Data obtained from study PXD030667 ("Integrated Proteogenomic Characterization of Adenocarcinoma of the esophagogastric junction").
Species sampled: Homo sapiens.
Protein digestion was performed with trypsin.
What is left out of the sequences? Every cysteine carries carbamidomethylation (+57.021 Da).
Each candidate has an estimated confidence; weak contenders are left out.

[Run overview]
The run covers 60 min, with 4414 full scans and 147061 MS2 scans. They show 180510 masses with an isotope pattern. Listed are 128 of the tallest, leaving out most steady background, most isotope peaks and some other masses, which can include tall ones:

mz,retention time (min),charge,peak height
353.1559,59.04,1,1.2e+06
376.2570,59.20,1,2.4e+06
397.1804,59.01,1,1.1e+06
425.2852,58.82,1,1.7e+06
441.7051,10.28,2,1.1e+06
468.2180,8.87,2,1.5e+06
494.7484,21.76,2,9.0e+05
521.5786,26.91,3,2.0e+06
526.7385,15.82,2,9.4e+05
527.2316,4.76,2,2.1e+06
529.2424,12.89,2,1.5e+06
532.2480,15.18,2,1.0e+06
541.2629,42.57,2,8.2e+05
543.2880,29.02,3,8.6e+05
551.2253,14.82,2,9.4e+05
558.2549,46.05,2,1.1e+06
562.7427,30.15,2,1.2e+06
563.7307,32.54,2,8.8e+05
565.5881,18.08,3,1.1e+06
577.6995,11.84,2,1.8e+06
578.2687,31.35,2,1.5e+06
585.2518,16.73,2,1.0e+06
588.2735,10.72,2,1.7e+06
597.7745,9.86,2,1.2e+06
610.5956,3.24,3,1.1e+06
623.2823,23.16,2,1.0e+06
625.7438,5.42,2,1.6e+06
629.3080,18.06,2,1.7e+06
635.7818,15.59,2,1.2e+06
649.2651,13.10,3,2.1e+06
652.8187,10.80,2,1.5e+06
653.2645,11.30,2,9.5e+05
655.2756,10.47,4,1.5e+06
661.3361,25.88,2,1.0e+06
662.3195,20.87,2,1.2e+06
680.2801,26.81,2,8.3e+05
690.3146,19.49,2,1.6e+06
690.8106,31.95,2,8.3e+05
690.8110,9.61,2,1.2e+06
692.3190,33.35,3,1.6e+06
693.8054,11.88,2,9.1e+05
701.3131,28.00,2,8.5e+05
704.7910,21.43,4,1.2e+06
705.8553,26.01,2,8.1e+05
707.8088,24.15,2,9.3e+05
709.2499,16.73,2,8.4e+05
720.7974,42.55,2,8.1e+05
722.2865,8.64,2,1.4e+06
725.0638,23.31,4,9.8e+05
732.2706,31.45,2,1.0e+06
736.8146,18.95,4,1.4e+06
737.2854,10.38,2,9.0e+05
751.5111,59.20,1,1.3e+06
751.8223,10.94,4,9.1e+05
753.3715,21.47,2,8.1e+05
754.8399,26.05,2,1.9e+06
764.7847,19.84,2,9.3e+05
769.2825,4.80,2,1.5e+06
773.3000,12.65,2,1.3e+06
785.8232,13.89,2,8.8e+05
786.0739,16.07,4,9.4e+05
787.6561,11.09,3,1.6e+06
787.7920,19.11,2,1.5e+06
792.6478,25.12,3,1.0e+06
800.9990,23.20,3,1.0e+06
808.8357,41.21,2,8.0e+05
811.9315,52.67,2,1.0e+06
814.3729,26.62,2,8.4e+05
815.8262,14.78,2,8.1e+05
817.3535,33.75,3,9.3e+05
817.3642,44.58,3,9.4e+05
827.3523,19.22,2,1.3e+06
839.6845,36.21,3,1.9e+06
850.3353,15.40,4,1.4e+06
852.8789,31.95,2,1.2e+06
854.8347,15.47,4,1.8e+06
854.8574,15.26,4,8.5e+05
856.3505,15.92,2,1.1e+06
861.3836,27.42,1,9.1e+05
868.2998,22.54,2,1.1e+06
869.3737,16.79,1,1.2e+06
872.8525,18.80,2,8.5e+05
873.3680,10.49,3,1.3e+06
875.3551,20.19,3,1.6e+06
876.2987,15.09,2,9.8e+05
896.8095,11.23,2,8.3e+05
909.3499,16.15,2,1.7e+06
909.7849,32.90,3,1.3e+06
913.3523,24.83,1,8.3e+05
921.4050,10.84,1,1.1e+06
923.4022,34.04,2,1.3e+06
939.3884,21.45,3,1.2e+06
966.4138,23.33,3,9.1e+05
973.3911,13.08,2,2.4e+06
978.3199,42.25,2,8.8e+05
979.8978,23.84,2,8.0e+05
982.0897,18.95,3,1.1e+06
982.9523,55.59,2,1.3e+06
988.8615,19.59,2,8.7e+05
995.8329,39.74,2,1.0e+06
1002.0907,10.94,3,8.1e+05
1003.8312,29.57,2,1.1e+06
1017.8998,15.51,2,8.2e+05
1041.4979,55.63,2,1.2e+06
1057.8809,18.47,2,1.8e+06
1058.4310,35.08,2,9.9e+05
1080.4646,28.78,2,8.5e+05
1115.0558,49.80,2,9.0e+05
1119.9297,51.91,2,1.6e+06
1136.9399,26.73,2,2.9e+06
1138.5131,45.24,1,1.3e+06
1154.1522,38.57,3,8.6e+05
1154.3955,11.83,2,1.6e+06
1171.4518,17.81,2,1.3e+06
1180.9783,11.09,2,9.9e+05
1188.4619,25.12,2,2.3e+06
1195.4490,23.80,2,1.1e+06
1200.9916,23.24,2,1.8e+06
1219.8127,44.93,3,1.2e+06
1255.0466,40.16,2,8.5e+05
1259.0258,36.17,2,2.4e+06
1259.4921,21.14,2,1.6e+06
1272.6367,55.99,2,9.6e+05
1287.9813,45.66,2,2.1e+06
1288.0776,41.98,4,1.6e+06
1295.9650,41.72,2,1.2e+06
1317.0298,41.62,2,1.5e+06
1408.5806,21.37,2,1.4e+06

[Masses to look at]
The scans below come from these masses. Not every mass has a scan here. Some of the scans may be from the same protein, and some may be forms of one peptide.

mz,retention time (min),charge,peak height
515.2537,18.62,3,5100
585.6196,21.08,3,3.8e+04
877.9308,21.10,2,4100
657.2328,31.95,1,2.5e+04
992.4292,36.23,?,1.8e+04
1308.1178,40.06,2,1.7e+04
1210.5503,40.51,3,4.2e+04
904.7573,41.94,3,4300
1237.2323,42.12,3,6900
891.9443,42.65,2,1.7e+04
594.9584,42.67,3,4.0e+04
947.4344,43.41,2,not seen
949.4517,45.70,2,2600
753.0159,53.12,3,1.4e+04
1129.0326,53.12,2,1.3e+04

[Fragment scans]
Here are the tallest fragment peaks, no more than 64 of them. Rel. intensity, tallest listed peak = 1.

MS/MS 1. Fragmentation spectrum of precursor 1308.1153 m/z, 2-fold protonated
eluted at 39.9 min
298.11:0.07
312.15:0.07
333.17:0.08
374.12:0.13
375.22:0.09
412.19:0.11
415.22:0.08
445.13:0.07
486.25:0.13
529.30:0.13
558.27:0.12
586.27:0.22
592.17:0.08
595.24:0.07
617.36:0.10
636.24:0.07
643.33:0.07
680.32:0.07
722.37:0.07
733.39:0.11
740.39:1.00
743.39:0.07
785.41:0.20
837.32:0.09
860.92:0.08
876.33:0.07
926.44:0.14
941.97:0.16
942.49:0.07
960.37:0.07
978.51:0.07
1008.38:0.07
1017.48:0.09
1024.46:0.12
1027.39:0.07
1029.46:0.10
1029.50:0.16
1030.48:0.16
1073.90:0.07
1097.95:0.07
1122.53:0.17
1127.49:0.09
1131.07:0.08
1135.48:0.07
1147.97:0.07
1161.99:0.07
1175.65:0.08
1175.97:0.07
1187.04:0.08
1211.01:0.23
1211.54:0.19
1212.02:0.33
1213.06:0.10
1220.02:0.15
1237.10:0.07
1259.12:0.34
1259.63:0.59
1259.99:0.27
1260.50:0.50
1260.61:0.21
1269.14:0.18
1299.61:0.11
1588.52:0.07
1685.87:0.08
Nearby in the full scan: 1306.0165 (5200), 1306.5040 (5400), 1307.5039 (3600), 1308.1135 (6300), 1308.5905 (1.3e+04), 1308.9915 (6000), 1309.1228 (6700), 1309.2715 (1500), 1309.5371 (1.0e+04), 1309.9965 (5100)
What it could be: {"WGQPPS[Phospho]PTPVPRPPDADPNTPSPK": "moderate, 80%"}
Peak annotations:
  529.30 y5
  643.33 y6
  722.37 y7-H2O
  740.39 y7
  785.41 y15-H2O++
  926.44 y9
  941.97 y18++
  1024.46 y10-NH3
  1029.50 b10-H3PO4
  1122.53 y21++
  1127.49 b10
  1259.12 precursor-H3PO4++
  1259.63 precursor-H3PO4++ iso1
  1299.61 precursor-NH3++

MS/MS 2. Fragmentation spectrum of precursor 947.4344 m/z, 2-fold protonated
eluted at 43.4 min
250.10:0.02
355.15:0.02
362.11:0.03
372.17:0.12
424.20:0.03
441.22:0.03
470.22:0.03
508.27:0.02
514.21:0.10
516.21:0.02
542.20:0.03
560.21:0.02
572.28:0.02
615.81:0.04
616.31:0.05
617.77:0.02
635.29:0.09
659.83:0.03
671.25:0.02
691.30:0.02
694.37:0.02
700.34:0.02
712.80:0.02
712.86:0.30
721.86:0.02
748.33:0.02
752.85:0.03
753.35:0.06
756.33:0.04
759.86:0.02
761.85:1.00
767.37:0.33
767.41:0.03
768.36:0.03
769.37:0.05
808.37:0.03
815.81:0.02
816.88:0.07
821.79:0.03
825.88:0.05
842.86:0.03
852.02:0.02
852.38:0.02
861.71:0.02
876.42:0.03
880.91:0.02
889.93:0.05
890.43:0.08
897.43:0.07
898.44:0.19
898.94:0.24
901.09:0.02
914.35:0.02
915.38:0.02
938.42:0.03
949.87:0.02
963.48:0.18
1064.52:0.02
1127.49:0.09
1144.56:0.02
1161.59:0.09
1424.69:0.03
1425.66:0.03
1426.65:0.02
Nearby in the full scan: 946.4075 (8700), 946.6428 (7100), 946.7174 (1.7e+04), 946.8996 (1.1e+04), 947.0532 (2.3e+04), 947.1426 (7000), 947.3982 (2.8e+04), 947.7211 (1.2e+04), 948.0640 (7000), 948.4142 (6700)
What it could be: {"WGQPPS[Phospho]PTPVPRPPDAD": "very strong, 99%"}
Peak annotations:
  355.15 b3-NH3
  362.11 internal-PPS[Phospho]
  372.17 b3
  514.21 y5
  560.21 internal-PPS[Phospho]PT
  615.81 y12-H3PO4++
  616.31 y12-H3PO4++ iso1
  635.29 b6-H3PO4
  712.86 y14-H3PO4++
  752.85 y14-H2O++
  753.35 y14-NH3++
  761.85 y14++
  767.37 y7
  816.88 y15-H2O++
  825.88 y15++
  880.91 b16++
  898.44 precursor-H3PO4++
  898.94 precursor-H3PO4++ iso1
  914.35 b8-NH3
  938.42 precursor-H2O++
  963.48 y9
  1064.52 y10
  1127.49 b10
  1144.56 y11-NH3
  1161.59 y11
  1424.69 y14-H3PO4
  1425.66 y13

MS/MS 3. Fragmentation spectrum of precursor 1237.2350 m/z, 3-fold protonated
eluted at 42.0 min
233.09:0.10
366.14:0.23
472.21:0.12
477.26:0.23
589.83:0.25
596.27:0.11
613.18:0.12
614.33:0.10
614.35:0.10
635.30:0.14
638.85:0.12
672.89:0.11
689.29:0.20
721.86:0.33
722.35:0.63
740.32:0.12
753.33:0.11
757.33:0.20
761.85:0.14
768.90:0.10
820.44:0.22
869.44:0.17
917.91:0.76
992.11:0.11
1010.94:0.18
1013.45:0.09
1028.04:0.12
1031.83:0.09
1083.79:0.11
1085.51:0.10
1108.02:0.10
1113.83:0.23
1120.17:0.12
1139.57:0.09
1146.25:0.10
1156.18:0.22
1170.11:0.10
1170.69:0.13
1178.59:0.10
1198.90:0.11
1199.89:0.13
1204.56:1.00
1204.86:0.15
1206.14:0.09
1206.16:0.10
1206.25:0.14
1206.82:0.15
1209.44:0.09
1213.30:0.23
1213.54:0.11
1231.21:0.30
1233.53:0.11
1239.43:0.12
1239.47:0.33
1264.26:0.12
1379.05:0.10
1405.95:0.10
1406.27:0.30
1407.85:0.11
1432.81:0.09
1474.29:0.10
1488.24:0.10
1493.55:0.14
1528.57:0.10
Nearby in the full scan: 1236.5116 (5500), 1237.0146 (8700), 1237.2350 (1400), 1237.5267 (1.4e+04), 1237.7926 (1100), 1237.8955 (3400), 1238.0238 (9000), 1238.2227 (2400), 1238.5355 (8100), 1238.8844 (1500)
What it could be: {"WGQPPS[Phospho]PTPVPRPPDADPNT[Phospho]PS[Phospho]PKPLEGRPER": "weak, 40%", "WGQPPSPT[Phospho]PVPRPPDADPNT[Phospho]PS[Phospho]PKPLEGRPER": "very weak, 5%"}
The doubt is over which residue is modified.
Peak annotations (first sequence):
  477.26 y8++
  589.83 y10++
  614.35 y5
  635.30 b6-H3PO4
  721.86 y12++
  917.91 y15++
  1010.94 y17++
  1204.56 precursor-H3PO4+++
  1231.21 precursor-H2O+++

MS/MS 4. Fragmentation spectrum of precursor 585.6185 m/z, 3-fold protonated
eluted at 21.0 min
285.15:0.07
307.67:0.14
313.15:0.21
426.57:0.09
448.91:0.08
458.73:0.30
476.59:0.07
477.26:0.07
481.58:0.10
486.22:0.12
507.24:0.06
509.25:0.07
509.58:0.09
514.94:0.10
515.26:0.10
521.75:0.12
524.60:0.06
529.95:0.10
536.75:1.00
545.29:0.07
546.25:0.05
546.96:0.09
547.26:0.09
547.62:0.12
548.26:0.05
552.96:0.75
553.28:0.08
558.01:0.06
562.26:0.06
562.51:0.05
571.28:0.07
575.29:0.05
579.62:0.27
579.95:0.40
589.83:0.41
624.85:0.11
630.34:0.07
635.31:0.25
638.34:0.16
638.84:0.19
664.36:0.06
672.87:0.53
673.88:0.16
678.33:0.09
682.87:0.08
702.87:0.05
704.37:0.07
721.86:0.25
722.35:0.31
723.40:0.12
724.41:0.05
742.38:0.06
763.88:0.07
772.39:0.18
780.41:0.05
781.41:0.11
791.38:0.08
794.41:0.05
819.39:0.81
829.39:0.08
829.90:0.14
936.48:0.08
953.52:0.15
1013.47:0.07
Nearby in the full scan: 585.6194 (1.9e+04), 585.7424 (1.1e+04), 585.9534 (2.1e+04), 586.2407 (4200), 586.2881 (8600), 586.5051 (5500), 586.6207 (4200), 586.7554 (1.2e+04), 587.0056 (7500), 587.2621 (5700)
What it could be: {"PNTPS[Phospho]PKPLEGRPER": "strong, 85%"}
Peak annotations:
  285.15 a3
  307.67 y5++
  313.15 b3
  477.26 y8++
  481.58 y12+++
  515.26 y13+++
  552.96 precursor-H3PO4+++
  562.26 b10-H2O++
  571.28 b10++
  579.62 precursor-H2O+++
  579.95 precursor-NH3+++
  589.83 y10++
  672.87 y12-H3PO4++
  704.37 b7-H3PO4
  721.86 y12++
  723.40 y13-H3PO4++
  763.88 y13-NH3++
  772.39 y13++
  780.41 y14-H3PO4++
  829.39 y14++
  829.90 y14++ iso1
  936.48 y8-NH3
  953.52 y8

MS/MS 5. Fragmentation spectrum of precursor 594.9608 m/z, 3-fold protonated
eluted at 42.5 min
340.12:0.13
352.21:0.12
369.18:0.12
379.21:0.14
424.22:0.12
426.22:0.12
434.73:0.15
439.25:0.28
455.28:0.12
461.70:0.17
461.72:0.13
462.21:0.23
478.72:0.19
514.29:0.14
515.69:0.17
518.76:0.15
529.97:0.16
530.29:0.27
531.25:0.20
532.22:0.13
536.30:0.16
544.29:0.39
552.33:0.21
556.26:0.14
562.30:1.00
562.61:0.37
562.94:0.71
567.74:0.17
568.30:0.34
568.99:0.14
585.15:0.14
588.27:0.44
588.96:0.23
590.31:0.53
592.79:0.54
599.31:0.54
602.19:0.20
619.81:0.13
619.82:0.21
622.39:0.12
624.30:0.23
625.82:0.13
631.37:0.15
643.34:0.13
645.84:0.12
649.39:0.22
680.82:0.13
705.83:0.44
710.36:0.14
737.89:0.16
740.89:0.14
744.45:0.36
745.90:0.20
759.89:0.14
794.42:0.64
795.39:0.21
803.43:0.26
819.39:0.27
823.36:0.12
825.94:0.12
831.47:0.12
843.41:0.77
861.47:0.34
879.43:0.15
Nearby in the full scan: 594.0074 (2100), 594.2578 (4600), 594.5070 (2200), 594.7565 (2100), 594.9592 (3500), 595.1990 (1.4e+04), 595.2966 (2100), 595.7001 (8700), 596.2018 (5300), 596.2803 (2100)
What it could be: {"PPDLLIPDRS[Phospho]PEPTR": "very strong, 98%"}
Peak annotations:
  369.18 internal-PDR
  439.25 internal-PDLL
  455.28 internal-DLLI
  461.70 y7++
  518.76 y9-H3PO4++
  536.30 b5
  562.30 precursor-H3PO4+++
  562.61 y14+++
  562.94 y14+++ iso1
  567.74 y9++
  588.96 precursor-H2O+++
  592.79 b10++
  599.31 y5
  624.30 y10++
  631.37 b6-H2O
  649.39 b6
  680.82 y11++
  705.83 b12++
  745.90 y13-H3PO4++
  794.42 y14-H3PO4++
  843.41 y14++
  861.47 b8

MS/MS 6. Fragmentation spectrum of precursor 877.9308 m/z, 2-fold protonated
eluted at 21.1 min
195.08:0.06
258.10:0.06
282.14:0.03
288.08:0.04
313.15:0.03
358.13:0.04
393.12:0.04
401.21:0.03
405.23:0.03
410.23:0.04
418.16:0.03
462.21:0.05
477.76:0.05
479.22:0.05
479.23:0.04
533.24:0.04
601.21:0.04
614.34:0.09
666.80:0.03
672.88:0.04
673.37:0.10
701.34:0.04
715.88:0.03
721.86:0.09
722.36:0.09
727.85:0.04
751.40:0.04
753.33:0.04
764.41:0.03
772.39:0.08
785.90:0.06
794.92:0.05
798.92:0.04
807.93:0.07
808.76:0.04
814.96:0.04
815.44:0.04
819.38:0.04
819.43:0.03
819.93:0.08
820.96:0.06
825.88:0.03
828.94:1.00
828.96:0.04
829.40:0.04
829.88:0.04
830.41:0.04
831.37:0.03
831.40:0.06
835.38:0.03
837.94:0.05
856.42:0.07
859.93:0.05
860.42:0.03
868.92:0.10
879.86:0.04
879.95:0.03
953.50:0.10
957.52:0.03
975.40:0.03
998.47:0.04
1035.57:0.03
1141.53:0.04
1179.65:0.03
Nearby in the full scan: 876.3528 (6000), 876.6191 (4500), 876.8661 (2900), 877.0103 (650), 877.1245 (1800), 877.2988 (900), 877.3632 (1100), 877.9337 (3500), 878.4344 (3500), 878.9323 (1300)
The same neutral mass as scan 4, at another charge and at about the same time. Shared peaks include that scan's b3, y8, y12++, y13++ and y14++.
What it could be: {"PNTPS[Phospho]PKPLEGRPER": "very strong, 99%"}
Peak annotations:
  195.08 b2-NH3
  313.15 b3
  401.21 y3
  479.22 b5-H3PO4
  614.34 y5
  672.88 y12-H3PO4++
  721.86 y12++
  722.36 y12++ iso1
  772.39 y13++
  828.94 precursor-H3PO4++
  829.40 y14++
  868.92 precursor-H2O++
  953.50 y8
  1141.53 b10

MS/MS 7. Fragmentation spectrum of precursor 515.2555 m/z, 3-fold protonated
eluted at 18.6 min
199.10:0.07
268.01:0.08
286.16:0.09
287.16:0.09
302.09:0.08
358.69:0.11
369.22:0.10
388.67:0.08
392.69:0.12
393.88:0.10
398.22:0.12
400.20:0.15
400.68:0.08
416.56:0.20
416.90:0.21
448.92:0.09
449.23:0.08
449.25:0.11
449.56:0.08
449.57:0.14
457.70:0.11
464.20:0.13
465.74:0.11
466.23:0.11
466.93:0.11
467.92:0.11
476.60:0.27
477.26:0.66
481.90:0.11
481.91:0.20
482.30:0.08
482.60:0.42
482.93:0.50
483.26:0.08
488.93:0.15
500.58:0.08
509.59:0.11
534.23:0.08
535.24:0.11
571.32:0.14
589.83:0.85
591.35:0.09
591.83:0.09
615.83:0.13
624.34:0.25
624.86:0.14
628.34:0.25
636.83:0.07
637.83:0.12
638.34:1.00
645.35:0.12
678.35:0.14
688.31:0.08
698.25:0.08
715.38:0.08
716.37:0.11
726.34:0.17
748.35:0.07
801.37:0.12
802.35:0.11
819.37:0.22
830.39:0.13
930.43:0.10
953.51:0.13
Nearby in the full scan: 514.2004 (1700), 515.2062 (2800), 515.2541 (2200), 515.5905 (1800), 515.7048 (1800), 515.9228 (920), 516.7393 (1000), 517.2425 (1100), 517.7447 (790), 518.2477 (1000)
Relative to scan 4, the neutral mass is about 211.09 Da lighter. The peaks in common include scan 4's y8, y8++ and y10++.
What it could be: {"TPS[Phospho]PKPLEGRPER": "weak, 55%"}
Peak annotations:
  477.26 y8++
  482.60 precursor-H3PO4+++
  482.93 precursor-H3PO4+++ iso1
  589.83 y10++
  624.34 y11-H3PO4++
  726.34 y6-NH3
  930.43 b8
  953.51 y8

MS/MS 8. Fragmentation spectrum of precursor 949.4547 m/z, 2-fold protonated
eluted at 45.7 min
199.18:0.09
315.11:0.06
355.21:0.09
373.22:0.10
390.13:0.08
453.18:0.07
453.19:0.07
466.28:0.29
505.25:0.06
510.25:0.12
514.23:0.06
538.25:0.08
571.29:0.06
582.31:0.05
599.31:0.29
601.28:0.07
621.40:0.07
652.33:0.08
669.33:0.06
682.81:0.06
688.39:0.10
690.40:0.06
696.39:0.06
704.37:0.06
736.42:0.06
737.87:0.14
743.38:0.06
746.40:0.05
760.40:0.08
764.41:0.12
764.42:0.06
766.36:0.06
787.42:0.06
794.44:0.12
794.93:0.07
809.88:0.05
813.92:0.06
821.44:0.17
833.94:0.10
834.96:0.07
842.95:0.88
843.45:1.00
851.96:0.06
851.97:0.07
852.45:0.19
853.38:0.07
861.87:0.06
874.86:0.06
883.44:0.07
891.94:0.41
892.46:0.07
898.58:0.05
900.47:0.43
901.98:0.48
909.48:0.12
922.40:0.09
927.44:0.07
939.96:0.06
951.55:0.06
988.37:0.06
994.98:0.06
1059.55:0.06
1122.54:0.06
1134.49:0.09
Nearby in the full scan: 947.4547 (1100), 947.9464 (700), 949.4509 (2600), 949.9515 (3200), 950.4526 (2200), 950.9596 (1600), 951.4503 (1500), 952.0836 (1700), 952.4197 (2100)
What it could be: {"DPPDLLIPDRS[Phospho]PEPTR": "very strong, 99%"}
Peak annotations:
  355.21 y3-H2O
  373.22 y3
  510.25 a5
  538.25 b5
  599.31 y5
  688.39 y12-H3PO4++
  736.42 a7
  746.40 b7-H2O
  764.42 b7
  794.44 y14-H3PO4++
  842.95 y15-H3PO4++
  843.45 b8-H2O
  853.38 b15-H2O++
  883.44 y15-NH3++
  891.94 y15++
  900.47 precursor-H3PO4++
  922.40 y7
  1134.49 y9

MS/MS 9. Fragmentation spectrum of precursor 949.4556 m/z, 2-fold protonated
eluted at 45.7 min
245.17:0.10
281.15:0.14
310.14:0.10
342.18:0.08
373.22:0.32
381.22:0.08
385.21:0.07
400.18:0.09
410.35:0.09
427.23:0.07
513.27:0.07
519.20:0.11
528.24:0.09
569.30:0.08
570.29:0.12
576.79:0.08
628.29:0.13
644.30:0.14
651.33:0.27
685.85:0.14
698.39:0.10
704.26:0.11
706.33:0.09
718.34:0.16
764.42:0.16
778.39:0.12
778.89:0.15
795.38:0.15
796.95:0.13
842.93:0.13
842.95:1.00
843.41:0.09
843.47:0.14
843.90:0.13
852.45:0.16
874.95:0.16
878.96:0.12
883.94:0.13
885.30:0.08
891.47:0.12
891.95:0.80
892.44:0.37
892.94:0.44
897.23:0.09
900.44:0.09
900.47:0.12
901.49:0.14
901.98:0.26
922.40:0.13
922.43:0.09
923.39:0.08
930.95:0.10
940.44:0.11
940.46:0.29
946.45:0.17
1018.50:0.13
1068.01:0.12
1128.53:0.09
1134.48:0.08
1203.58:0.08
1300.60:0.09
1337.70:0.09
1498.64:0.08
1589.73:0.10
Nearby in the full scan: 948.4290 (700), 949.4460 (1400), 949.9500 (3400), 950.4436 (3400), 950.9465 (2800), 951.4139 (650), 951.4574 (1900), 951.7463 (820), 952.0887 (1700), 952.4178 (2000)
What it could be: {"DPPDLLIPDRS[Phospho]PEPTR": "weak, 50%"}
Peak annotations:
  310.14 b3
  373.22 y3
  651.33 b6
  764.42 b7
  842.95 y15-H3PO4++
  843.41 y14++
  843.47 b8-H2O
  891.95 y15++
  900.47 precursor-H3PO4++
  922.40 y7
  940.46 precursor-H2O++
  1134.48 y9

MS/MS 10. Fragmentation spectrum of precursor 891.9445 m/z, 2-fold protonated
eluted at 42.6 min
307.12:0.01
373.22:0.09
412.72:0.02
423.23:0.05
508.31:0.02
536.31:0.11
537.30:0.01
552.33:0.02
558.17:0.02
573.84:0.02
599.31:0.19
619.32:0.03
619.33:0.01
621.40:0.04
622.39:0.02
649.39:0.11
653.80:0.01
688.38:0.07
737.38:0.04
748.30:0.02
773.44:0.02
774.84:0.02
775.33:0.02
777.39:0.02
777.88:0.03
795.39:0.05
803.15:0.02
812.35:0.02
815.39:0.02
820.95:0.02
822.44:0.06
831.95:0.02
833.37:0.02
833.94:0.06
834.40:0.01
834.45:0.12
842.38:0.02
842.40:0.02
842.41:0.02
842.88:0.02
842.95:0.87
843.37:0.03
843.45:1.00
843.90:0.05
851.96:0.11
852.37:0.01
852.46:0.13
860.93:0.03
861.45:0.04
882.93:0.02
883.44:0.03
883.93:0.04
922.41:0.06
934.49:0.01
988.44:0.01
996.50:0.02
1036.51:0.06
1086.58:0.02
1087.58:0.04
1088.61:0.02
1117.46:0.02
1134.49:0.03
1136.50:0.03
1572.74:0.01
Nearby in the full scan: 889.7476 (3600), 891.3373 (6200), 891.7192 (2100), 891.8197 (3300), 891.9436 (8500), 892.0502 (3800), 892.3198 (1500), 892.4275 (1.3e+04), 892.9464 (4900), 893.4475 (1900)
Same neutral mass as scan 5, at another charge and at about the same time. The peaks in common include scan 5's b5, b6 and y5.
What it could be: {"PPDLLIPDRS[Phospho]PEPTR": "very strong, 99%"}
Peak annotations:
  373.22 y3
  412.72 y7-H3PO4++
  423.23 b4
  508.31 a5
  536.31 b5
  552.33 internal-PDLLI
  599.31 y5
  621.40 a6
  649.39 b6
  688.38 y12-H3PO4++
  737.38 y12++
  748.30 y6-H2O
  834.40 y14-H2O++
  842.95 precursor-H3PO4++
  843.45 precursor-H3PO4++ iso1
  882.93 precursor-H2O++
  922.41 y7
  1036.51 y9-H3PO4
  1086.58 b10-H3PO4
  1117.46 y9-NH3
  1134.49 y9

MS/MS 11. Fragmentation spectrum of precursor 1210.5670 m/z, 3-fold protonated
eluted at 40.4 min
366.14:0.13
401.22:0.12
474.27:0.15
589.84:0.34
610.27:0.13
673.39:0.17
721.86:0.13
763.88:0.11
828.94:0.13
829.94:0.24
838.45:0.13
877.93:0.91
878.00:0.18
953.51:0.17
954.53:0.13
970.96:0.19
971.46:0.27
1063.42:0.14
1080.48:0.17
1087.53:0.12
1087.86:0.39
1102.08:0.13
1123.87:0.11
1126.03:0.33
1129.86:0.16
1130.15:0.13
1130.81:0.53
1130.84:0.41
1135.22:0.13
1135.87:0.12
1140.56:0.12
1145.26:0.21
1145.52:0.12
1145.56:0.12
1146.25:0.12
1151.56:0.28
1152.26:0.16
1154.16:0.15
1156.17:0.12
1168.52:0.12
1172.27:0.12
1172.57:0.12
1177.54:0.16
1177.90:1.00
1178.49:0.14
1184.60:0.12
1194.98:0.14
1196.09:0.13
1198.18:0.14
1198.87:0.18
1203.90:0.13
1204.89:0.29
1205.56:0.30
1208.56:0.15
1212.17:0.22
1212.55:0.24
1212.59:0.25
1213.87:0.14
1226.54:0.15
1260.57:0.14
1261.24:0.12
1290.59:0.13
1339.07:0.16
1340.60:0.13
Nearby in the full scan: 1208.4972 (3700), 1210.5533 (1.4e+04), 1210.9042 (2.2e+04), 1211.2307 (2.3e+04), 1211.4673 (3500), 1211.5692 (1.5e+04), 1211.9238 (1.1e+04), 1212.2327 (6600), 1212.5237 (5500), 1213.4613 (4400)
What it could be: {"WGQPPS[Phospho]PTPVPRPPDADPNTPS[Phospho]PKPLEGRPER": "weak, 40%", "WGQPPSPT[Phospho]PVPRPPDADPNTPS[Phospho]PKPLEGRPER": "very weak, 10%"}
The doubt is over which residue is modified.
Peak annotations (first sequence):
  401.22 y3
  589.84 y10++
  721.86 y12++
  763.88 y13-NH3++
  828.94 y15-H3PO4++
  838.45 y7-H2O
  877.93 y15++
  953.51 y8
  970.96 y17++
  971.46 y17++ iso1
  1177.54 b22-H3PO4++
  1177.90 precursor-H3PO4+++
  1204.89 precursor-NH3+++
  1226.54 b22++
  1339.07 b24++

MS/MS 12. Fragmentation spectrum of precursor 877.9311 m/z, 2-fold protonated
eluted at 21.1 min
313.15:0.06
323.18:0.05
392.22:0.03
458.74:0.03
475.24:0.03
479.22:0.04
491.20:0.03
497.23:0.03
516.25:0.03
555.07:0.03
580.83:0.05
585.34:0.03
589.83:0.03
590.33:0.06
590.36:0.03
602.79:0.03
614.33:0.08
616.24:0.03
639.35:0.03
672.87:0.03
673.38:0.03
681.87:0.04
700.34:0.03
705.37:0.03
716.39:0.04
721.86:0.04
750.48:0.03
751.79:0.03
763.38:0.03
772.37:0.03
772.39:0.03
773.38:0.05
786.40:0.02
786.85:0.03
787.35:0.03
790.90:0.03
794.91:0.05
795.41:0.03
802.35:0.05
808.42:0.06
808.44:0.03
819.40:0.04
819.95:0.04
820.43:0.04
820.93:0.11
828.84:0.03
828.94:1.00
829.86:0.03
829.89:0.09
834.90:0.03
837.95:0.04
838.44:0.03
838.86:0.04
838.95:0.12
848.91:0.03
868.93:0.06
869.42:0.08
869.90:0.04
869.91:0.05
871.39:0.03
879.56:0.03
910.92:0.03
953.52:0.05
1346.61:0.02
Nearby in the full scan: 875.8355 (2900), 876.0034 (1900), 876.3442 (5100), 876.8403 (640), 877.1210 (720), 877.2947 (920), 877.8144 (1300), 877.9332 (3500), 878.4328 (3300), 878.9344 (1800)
Same precursor as scan 6 and at about the same time. The peaks in common include scan 6's b3, y5, y8, y12++ and y13++.
What it could be: {"PNTPS[Phospho]PKPLEGRPER": "moderate, 65%"}
Peak annotations:
  313.15 b3
  479.22 b5-H3PO4
  580.83 y10-H2O++
  589.83 y10++
  614.33 y5
  672.87 y12-H3PO4++
  673.38 y12-H3PO4++ iso1
  700.34 internal-PS[Phospho]PKPL
  721.86 y12++
  763.38 y13-H2O++
  772.39 y13++
  802.35 b7
  828.94 precursor-H3PO4++
  838.44 y7-H2O
  868.93 precursor-H2O++
  869.42 precursor-NH3++
  953.52 y8

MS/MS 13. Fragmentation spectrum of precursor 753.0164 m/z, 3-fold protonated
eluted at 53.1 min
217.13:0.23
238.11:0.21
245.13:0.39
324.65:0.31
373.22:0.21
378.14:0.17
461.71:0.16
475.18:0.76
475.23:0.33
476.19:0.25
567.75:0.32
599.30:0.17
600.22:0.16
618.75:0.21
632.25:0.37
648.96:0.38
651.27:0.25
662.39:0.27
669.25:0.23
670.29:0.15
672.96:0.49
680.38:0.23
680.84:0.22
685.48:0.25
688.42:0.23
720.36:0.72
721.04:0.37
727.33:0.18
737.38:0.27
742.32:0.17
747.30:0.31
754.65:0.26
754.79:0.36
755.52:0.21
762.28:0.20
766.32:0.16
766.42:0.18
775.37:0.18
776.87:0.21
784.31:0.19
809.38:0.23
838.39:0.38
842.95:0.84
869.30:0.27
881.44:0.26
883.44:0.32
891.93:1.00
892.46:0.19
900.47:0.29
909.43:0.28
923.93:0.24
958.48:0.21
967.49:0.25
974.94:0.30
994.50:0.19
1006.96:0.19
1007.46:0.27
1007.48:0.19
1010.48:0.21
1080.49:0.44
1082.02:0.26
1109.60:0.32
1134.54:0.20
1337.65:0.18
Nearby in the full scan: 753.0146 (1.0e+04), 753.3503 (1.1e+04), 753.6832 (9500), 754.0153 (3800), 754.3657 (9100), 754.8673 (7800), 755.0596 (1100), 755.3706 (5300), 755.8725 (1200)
Relative to scan 5, this peptide measures about 474.17 Da heavier. Shared peaks include that scan's y7++, y9++ and y11++. Shifted by that mass, divided by the ion's charge: that scan's b5 to 1010.48 (b9 here), y14++ to 1080.49 (y18++ here).
What it could be: {"PFDDPPDLLIPDRS[Phospho]PEPTR": "strong, 95%"}
Peak annotations:
  217.13 a2
  245.13 b2
  373.22 y3
  461.71 y7++
  475.18 b4
  567.75 y9++
  651.27 b6-H2O
  680.84 y11++
  720.36 precursor-H3PO4+++
  737.38 y12++
  762.28 internal-PDRS[Phospho]PE
  766.32 y6
  784.31 b7
  842.95 y15-H3PO4++
  883.44 y15-NH3++
  891.93 y15++
  900.47 y16-H3PO4++
  1006.96 y17++
  1007.46 y17++ iso1
  1010.48 b9
  1080.49 y18++

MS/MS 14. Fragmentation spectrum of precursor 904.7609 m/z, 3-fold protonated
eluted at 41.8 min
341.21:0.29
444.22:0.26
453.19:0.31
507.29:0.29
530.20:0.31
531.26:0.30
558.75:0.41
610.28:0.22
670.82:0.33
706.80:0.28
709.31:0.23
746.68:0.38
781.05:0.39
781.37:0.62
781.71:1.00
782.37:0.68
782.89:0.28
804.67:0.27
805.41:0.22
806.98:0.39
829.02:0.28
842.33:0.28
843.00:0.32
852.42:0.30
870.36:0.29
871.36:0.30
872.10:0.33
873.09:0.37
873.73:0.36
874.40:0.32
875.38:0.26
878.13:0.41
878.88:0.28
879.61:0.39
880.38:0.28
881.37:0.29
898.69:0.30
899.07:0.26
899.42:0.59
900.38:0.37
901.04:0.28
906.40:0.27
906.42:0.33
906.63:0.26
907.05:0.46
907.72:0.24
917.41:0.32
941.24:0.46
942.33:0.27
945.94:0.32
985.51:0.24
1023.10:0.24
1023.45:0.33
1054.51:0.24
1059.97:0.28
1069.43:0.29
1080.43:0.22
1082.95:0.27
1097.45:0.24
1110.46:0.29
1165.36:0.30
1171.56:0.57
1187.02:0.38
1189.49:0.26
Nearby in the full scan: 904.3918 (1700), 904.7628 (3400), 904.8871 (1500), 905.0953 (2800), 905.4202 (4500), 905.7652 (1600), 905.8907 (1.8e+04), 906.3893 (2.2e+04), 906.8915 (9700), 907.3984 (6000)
What it could be: {"WGQPPSPTPVPRPPDADPNTPS[Phospho]PKP": "weak, 55%"}
Peak annotations:
  507.29 y5-H3PO4
  706.80 y13++
  781.05 y22+++
  805.41 b15++
  872.10 precursor-H3PO4+++
  874.40 y16-NH3++
  899.07 precursor-NH3+++
  899.42 y8-H2O
  900.38 y8-NH3
  917.41 y8
  1054.51 b20++

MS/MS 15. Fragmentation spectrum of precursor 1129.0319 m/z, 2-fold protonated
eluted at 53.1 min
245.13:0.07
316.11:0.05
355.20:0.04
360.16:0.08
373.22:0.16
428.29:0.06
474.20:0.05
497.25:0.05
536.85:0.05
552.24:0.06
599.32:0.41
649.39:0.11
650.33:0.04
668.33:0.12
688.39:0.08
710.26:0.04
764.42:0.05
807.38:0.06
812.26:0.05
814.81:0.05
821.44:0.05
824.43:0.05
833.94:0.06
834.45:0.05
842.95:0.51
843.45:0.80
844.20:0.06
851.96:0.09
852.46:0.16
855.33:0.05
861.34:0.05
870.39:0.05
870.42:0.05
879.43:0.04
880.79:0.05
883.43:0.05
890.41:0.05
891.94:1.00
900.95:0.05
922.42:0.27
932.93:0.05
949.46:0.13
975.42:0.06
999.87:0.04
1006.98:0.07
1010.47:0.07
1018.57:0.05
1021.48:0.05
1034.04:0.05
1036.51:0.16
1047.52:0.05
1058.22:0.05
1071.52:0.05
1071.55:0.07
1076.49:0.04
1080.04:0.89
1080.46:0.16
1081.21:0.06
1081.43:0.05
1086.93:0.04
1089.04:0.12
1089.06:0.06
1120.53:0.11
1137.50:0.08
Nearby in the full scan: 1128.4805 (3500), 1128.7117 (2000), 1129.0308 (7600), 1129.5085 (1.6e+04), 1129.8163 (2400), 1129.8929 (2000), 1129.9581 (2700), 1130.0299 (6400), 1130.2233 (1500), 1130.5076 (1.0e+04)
The same neutral mass as scan 13, in a different charge state and at about the same time. The peaks in common include that scan's b2, b9, y3, y15++ and y17++.
What it could be: {"PFDDPPDLLIPDRS[Phospho]PEPTR": "very strong, 99%"}
Peak annotations:
  245.13 b2
  360.16 b3
  373.22 y3
  599.32 y5
  649.39 internal-PPDLLI
  668.33 y6-H3PO4
  688.39 y12-H3PO4++
  824.43 y7-H3PO4
  842.95 y15-H3PO4++
  843.45 y15-H3PO4++ iso1
  883.43 y15-NH3++
  891.94 y15++
  922.42 y7
  949.46 y16++
  1006.98 y17++
  1010.47 b9
  1036.51 y9-H3PO4
  1071.52 y18-H2O++
  1080.04 precursor-H3PO4++
  1120.53 precursor-NH3++

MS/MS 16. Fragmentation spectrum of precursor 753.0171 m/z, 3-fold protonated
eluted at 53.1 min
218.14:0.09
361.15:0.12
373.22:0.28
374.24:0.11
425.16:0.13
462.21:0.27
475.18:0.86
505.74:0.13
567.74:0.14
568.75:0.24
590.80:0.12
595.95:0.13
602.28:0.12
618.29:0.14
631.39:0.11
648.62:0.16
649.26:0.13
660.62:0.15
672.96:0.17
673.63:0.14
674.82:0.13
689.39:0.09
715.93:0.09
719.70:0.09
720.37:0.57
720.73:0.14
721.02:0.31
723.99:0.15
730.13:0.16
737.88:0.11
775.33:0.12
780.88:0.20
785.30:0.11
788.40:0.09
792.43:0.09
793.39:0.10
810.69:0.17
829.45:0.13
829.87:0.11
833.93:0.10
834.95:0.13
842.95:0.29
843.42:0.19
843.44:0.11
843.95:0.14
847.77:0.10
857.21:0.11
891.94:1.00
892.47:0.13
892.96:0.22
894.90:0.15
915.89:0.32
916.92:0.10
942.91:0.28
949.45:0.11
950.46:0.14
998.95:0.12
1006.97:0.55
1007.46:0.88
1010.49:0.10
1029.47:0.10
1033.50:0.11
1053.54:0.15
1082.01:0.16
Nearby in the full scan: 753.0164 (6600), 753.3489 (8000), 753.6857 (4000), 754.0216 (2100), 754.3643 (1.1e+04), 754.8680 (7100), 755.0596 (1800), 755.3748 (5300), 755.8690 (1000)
The same precursor as scan 13 and at about the same time. The peaks in common include scan 13's b4, b9, y3, y9++, y15++ and y17++.
What it could be: {"PFDDPPDLLIPDRS[Phospho]PEPTR": "strong, 90%"}
Peak annotations:
  373.22 y3
  425.16 internal-DDPP
  475.18 b4
  567.74 y9++
  720.37 precursor-H3PO4+++
  737.88 b13-NH3++
  780.88 b14-H3PO4++
  829.87 b14++
  842.95 y15-H3PO4++
  843.42 y14++
  891.94 y15++
  942.91 b16++
  949.45 y16++
  1006.97 y17++
  1007.46 y17++ iso1
  1010.49 b9

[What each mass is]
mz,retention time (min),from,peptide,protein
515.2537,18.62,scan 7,TPS[Phospho]PKPLEGRPER (uncertain),"CHD4, if the peptide is right"
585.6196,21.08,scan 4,PNTPS[Phospho]PKPLEGRPER,CHD4
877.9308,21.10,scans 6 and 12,PNTPS[Phospho]PKPLEGRPER,CHD4
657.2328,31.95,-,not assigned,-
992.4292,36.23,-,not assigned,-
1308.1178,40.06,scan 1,WGQPPS[Phospho]PTPVPRPPDADPNTPSPK (uncertain),"CHD4, if the peptide is right"
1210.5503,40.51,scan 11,WGQPPS[Phospho]PTPVPRPPDADPNTPS[Phospho]PKPLEGRPER (only a guess),"CHD4, if the peptide is right"
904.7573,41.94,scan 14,WGQPPSPTPVPRPPDADPNTPS[Phospho]PKP (uncertain),"CHD4, if the peptide is right"
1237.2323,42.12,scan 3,WGQPPS[Phospho]PTPVPRPPDADPNT[Phospho]PS[Phospho]PKPLEGRPER (only a guess),"CHD4, if the peptide is right"
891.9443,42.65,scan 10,PPDLLIPDRS[Phospho]PEPTR,PPIL4
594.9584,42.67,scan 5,PPDLLIPDRS[Phospho]PEPTR,PPIL4
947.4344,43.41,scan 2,WGQPPS[Phospho]PTPVPRPPDAD,CHD4
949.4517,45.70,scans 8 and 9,DPPDLLIPDRS[Phospho]PEPTR,PPIL4
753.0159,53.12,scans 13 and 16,PFDDPPDLLIPDRS[Phospho]PEPTR,PPIL4
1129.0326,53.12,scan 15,PFDDPPDLLIPDRS[Phospho]PEPTR,PPIL4

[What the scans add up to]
- Scans 2, 4 and 6: 2 peptides of Chromodomain-helicase-DNA-binding protein 4 (CHD4, Q14839). These scans cover residues 510-541 of its 1912 residues. Scans 1, 3, 7, 11, 12 and 14 may belong here too.
- Scans 5, 8, 10, 13, 15 and 16: 3 peptides of Peptidyl-prolyl cis-trans isomerase-like 4 (PPIL4, Q8WUA2). These scans cover residues 165-183 of its 492 residues. Scan 9 may belong here too.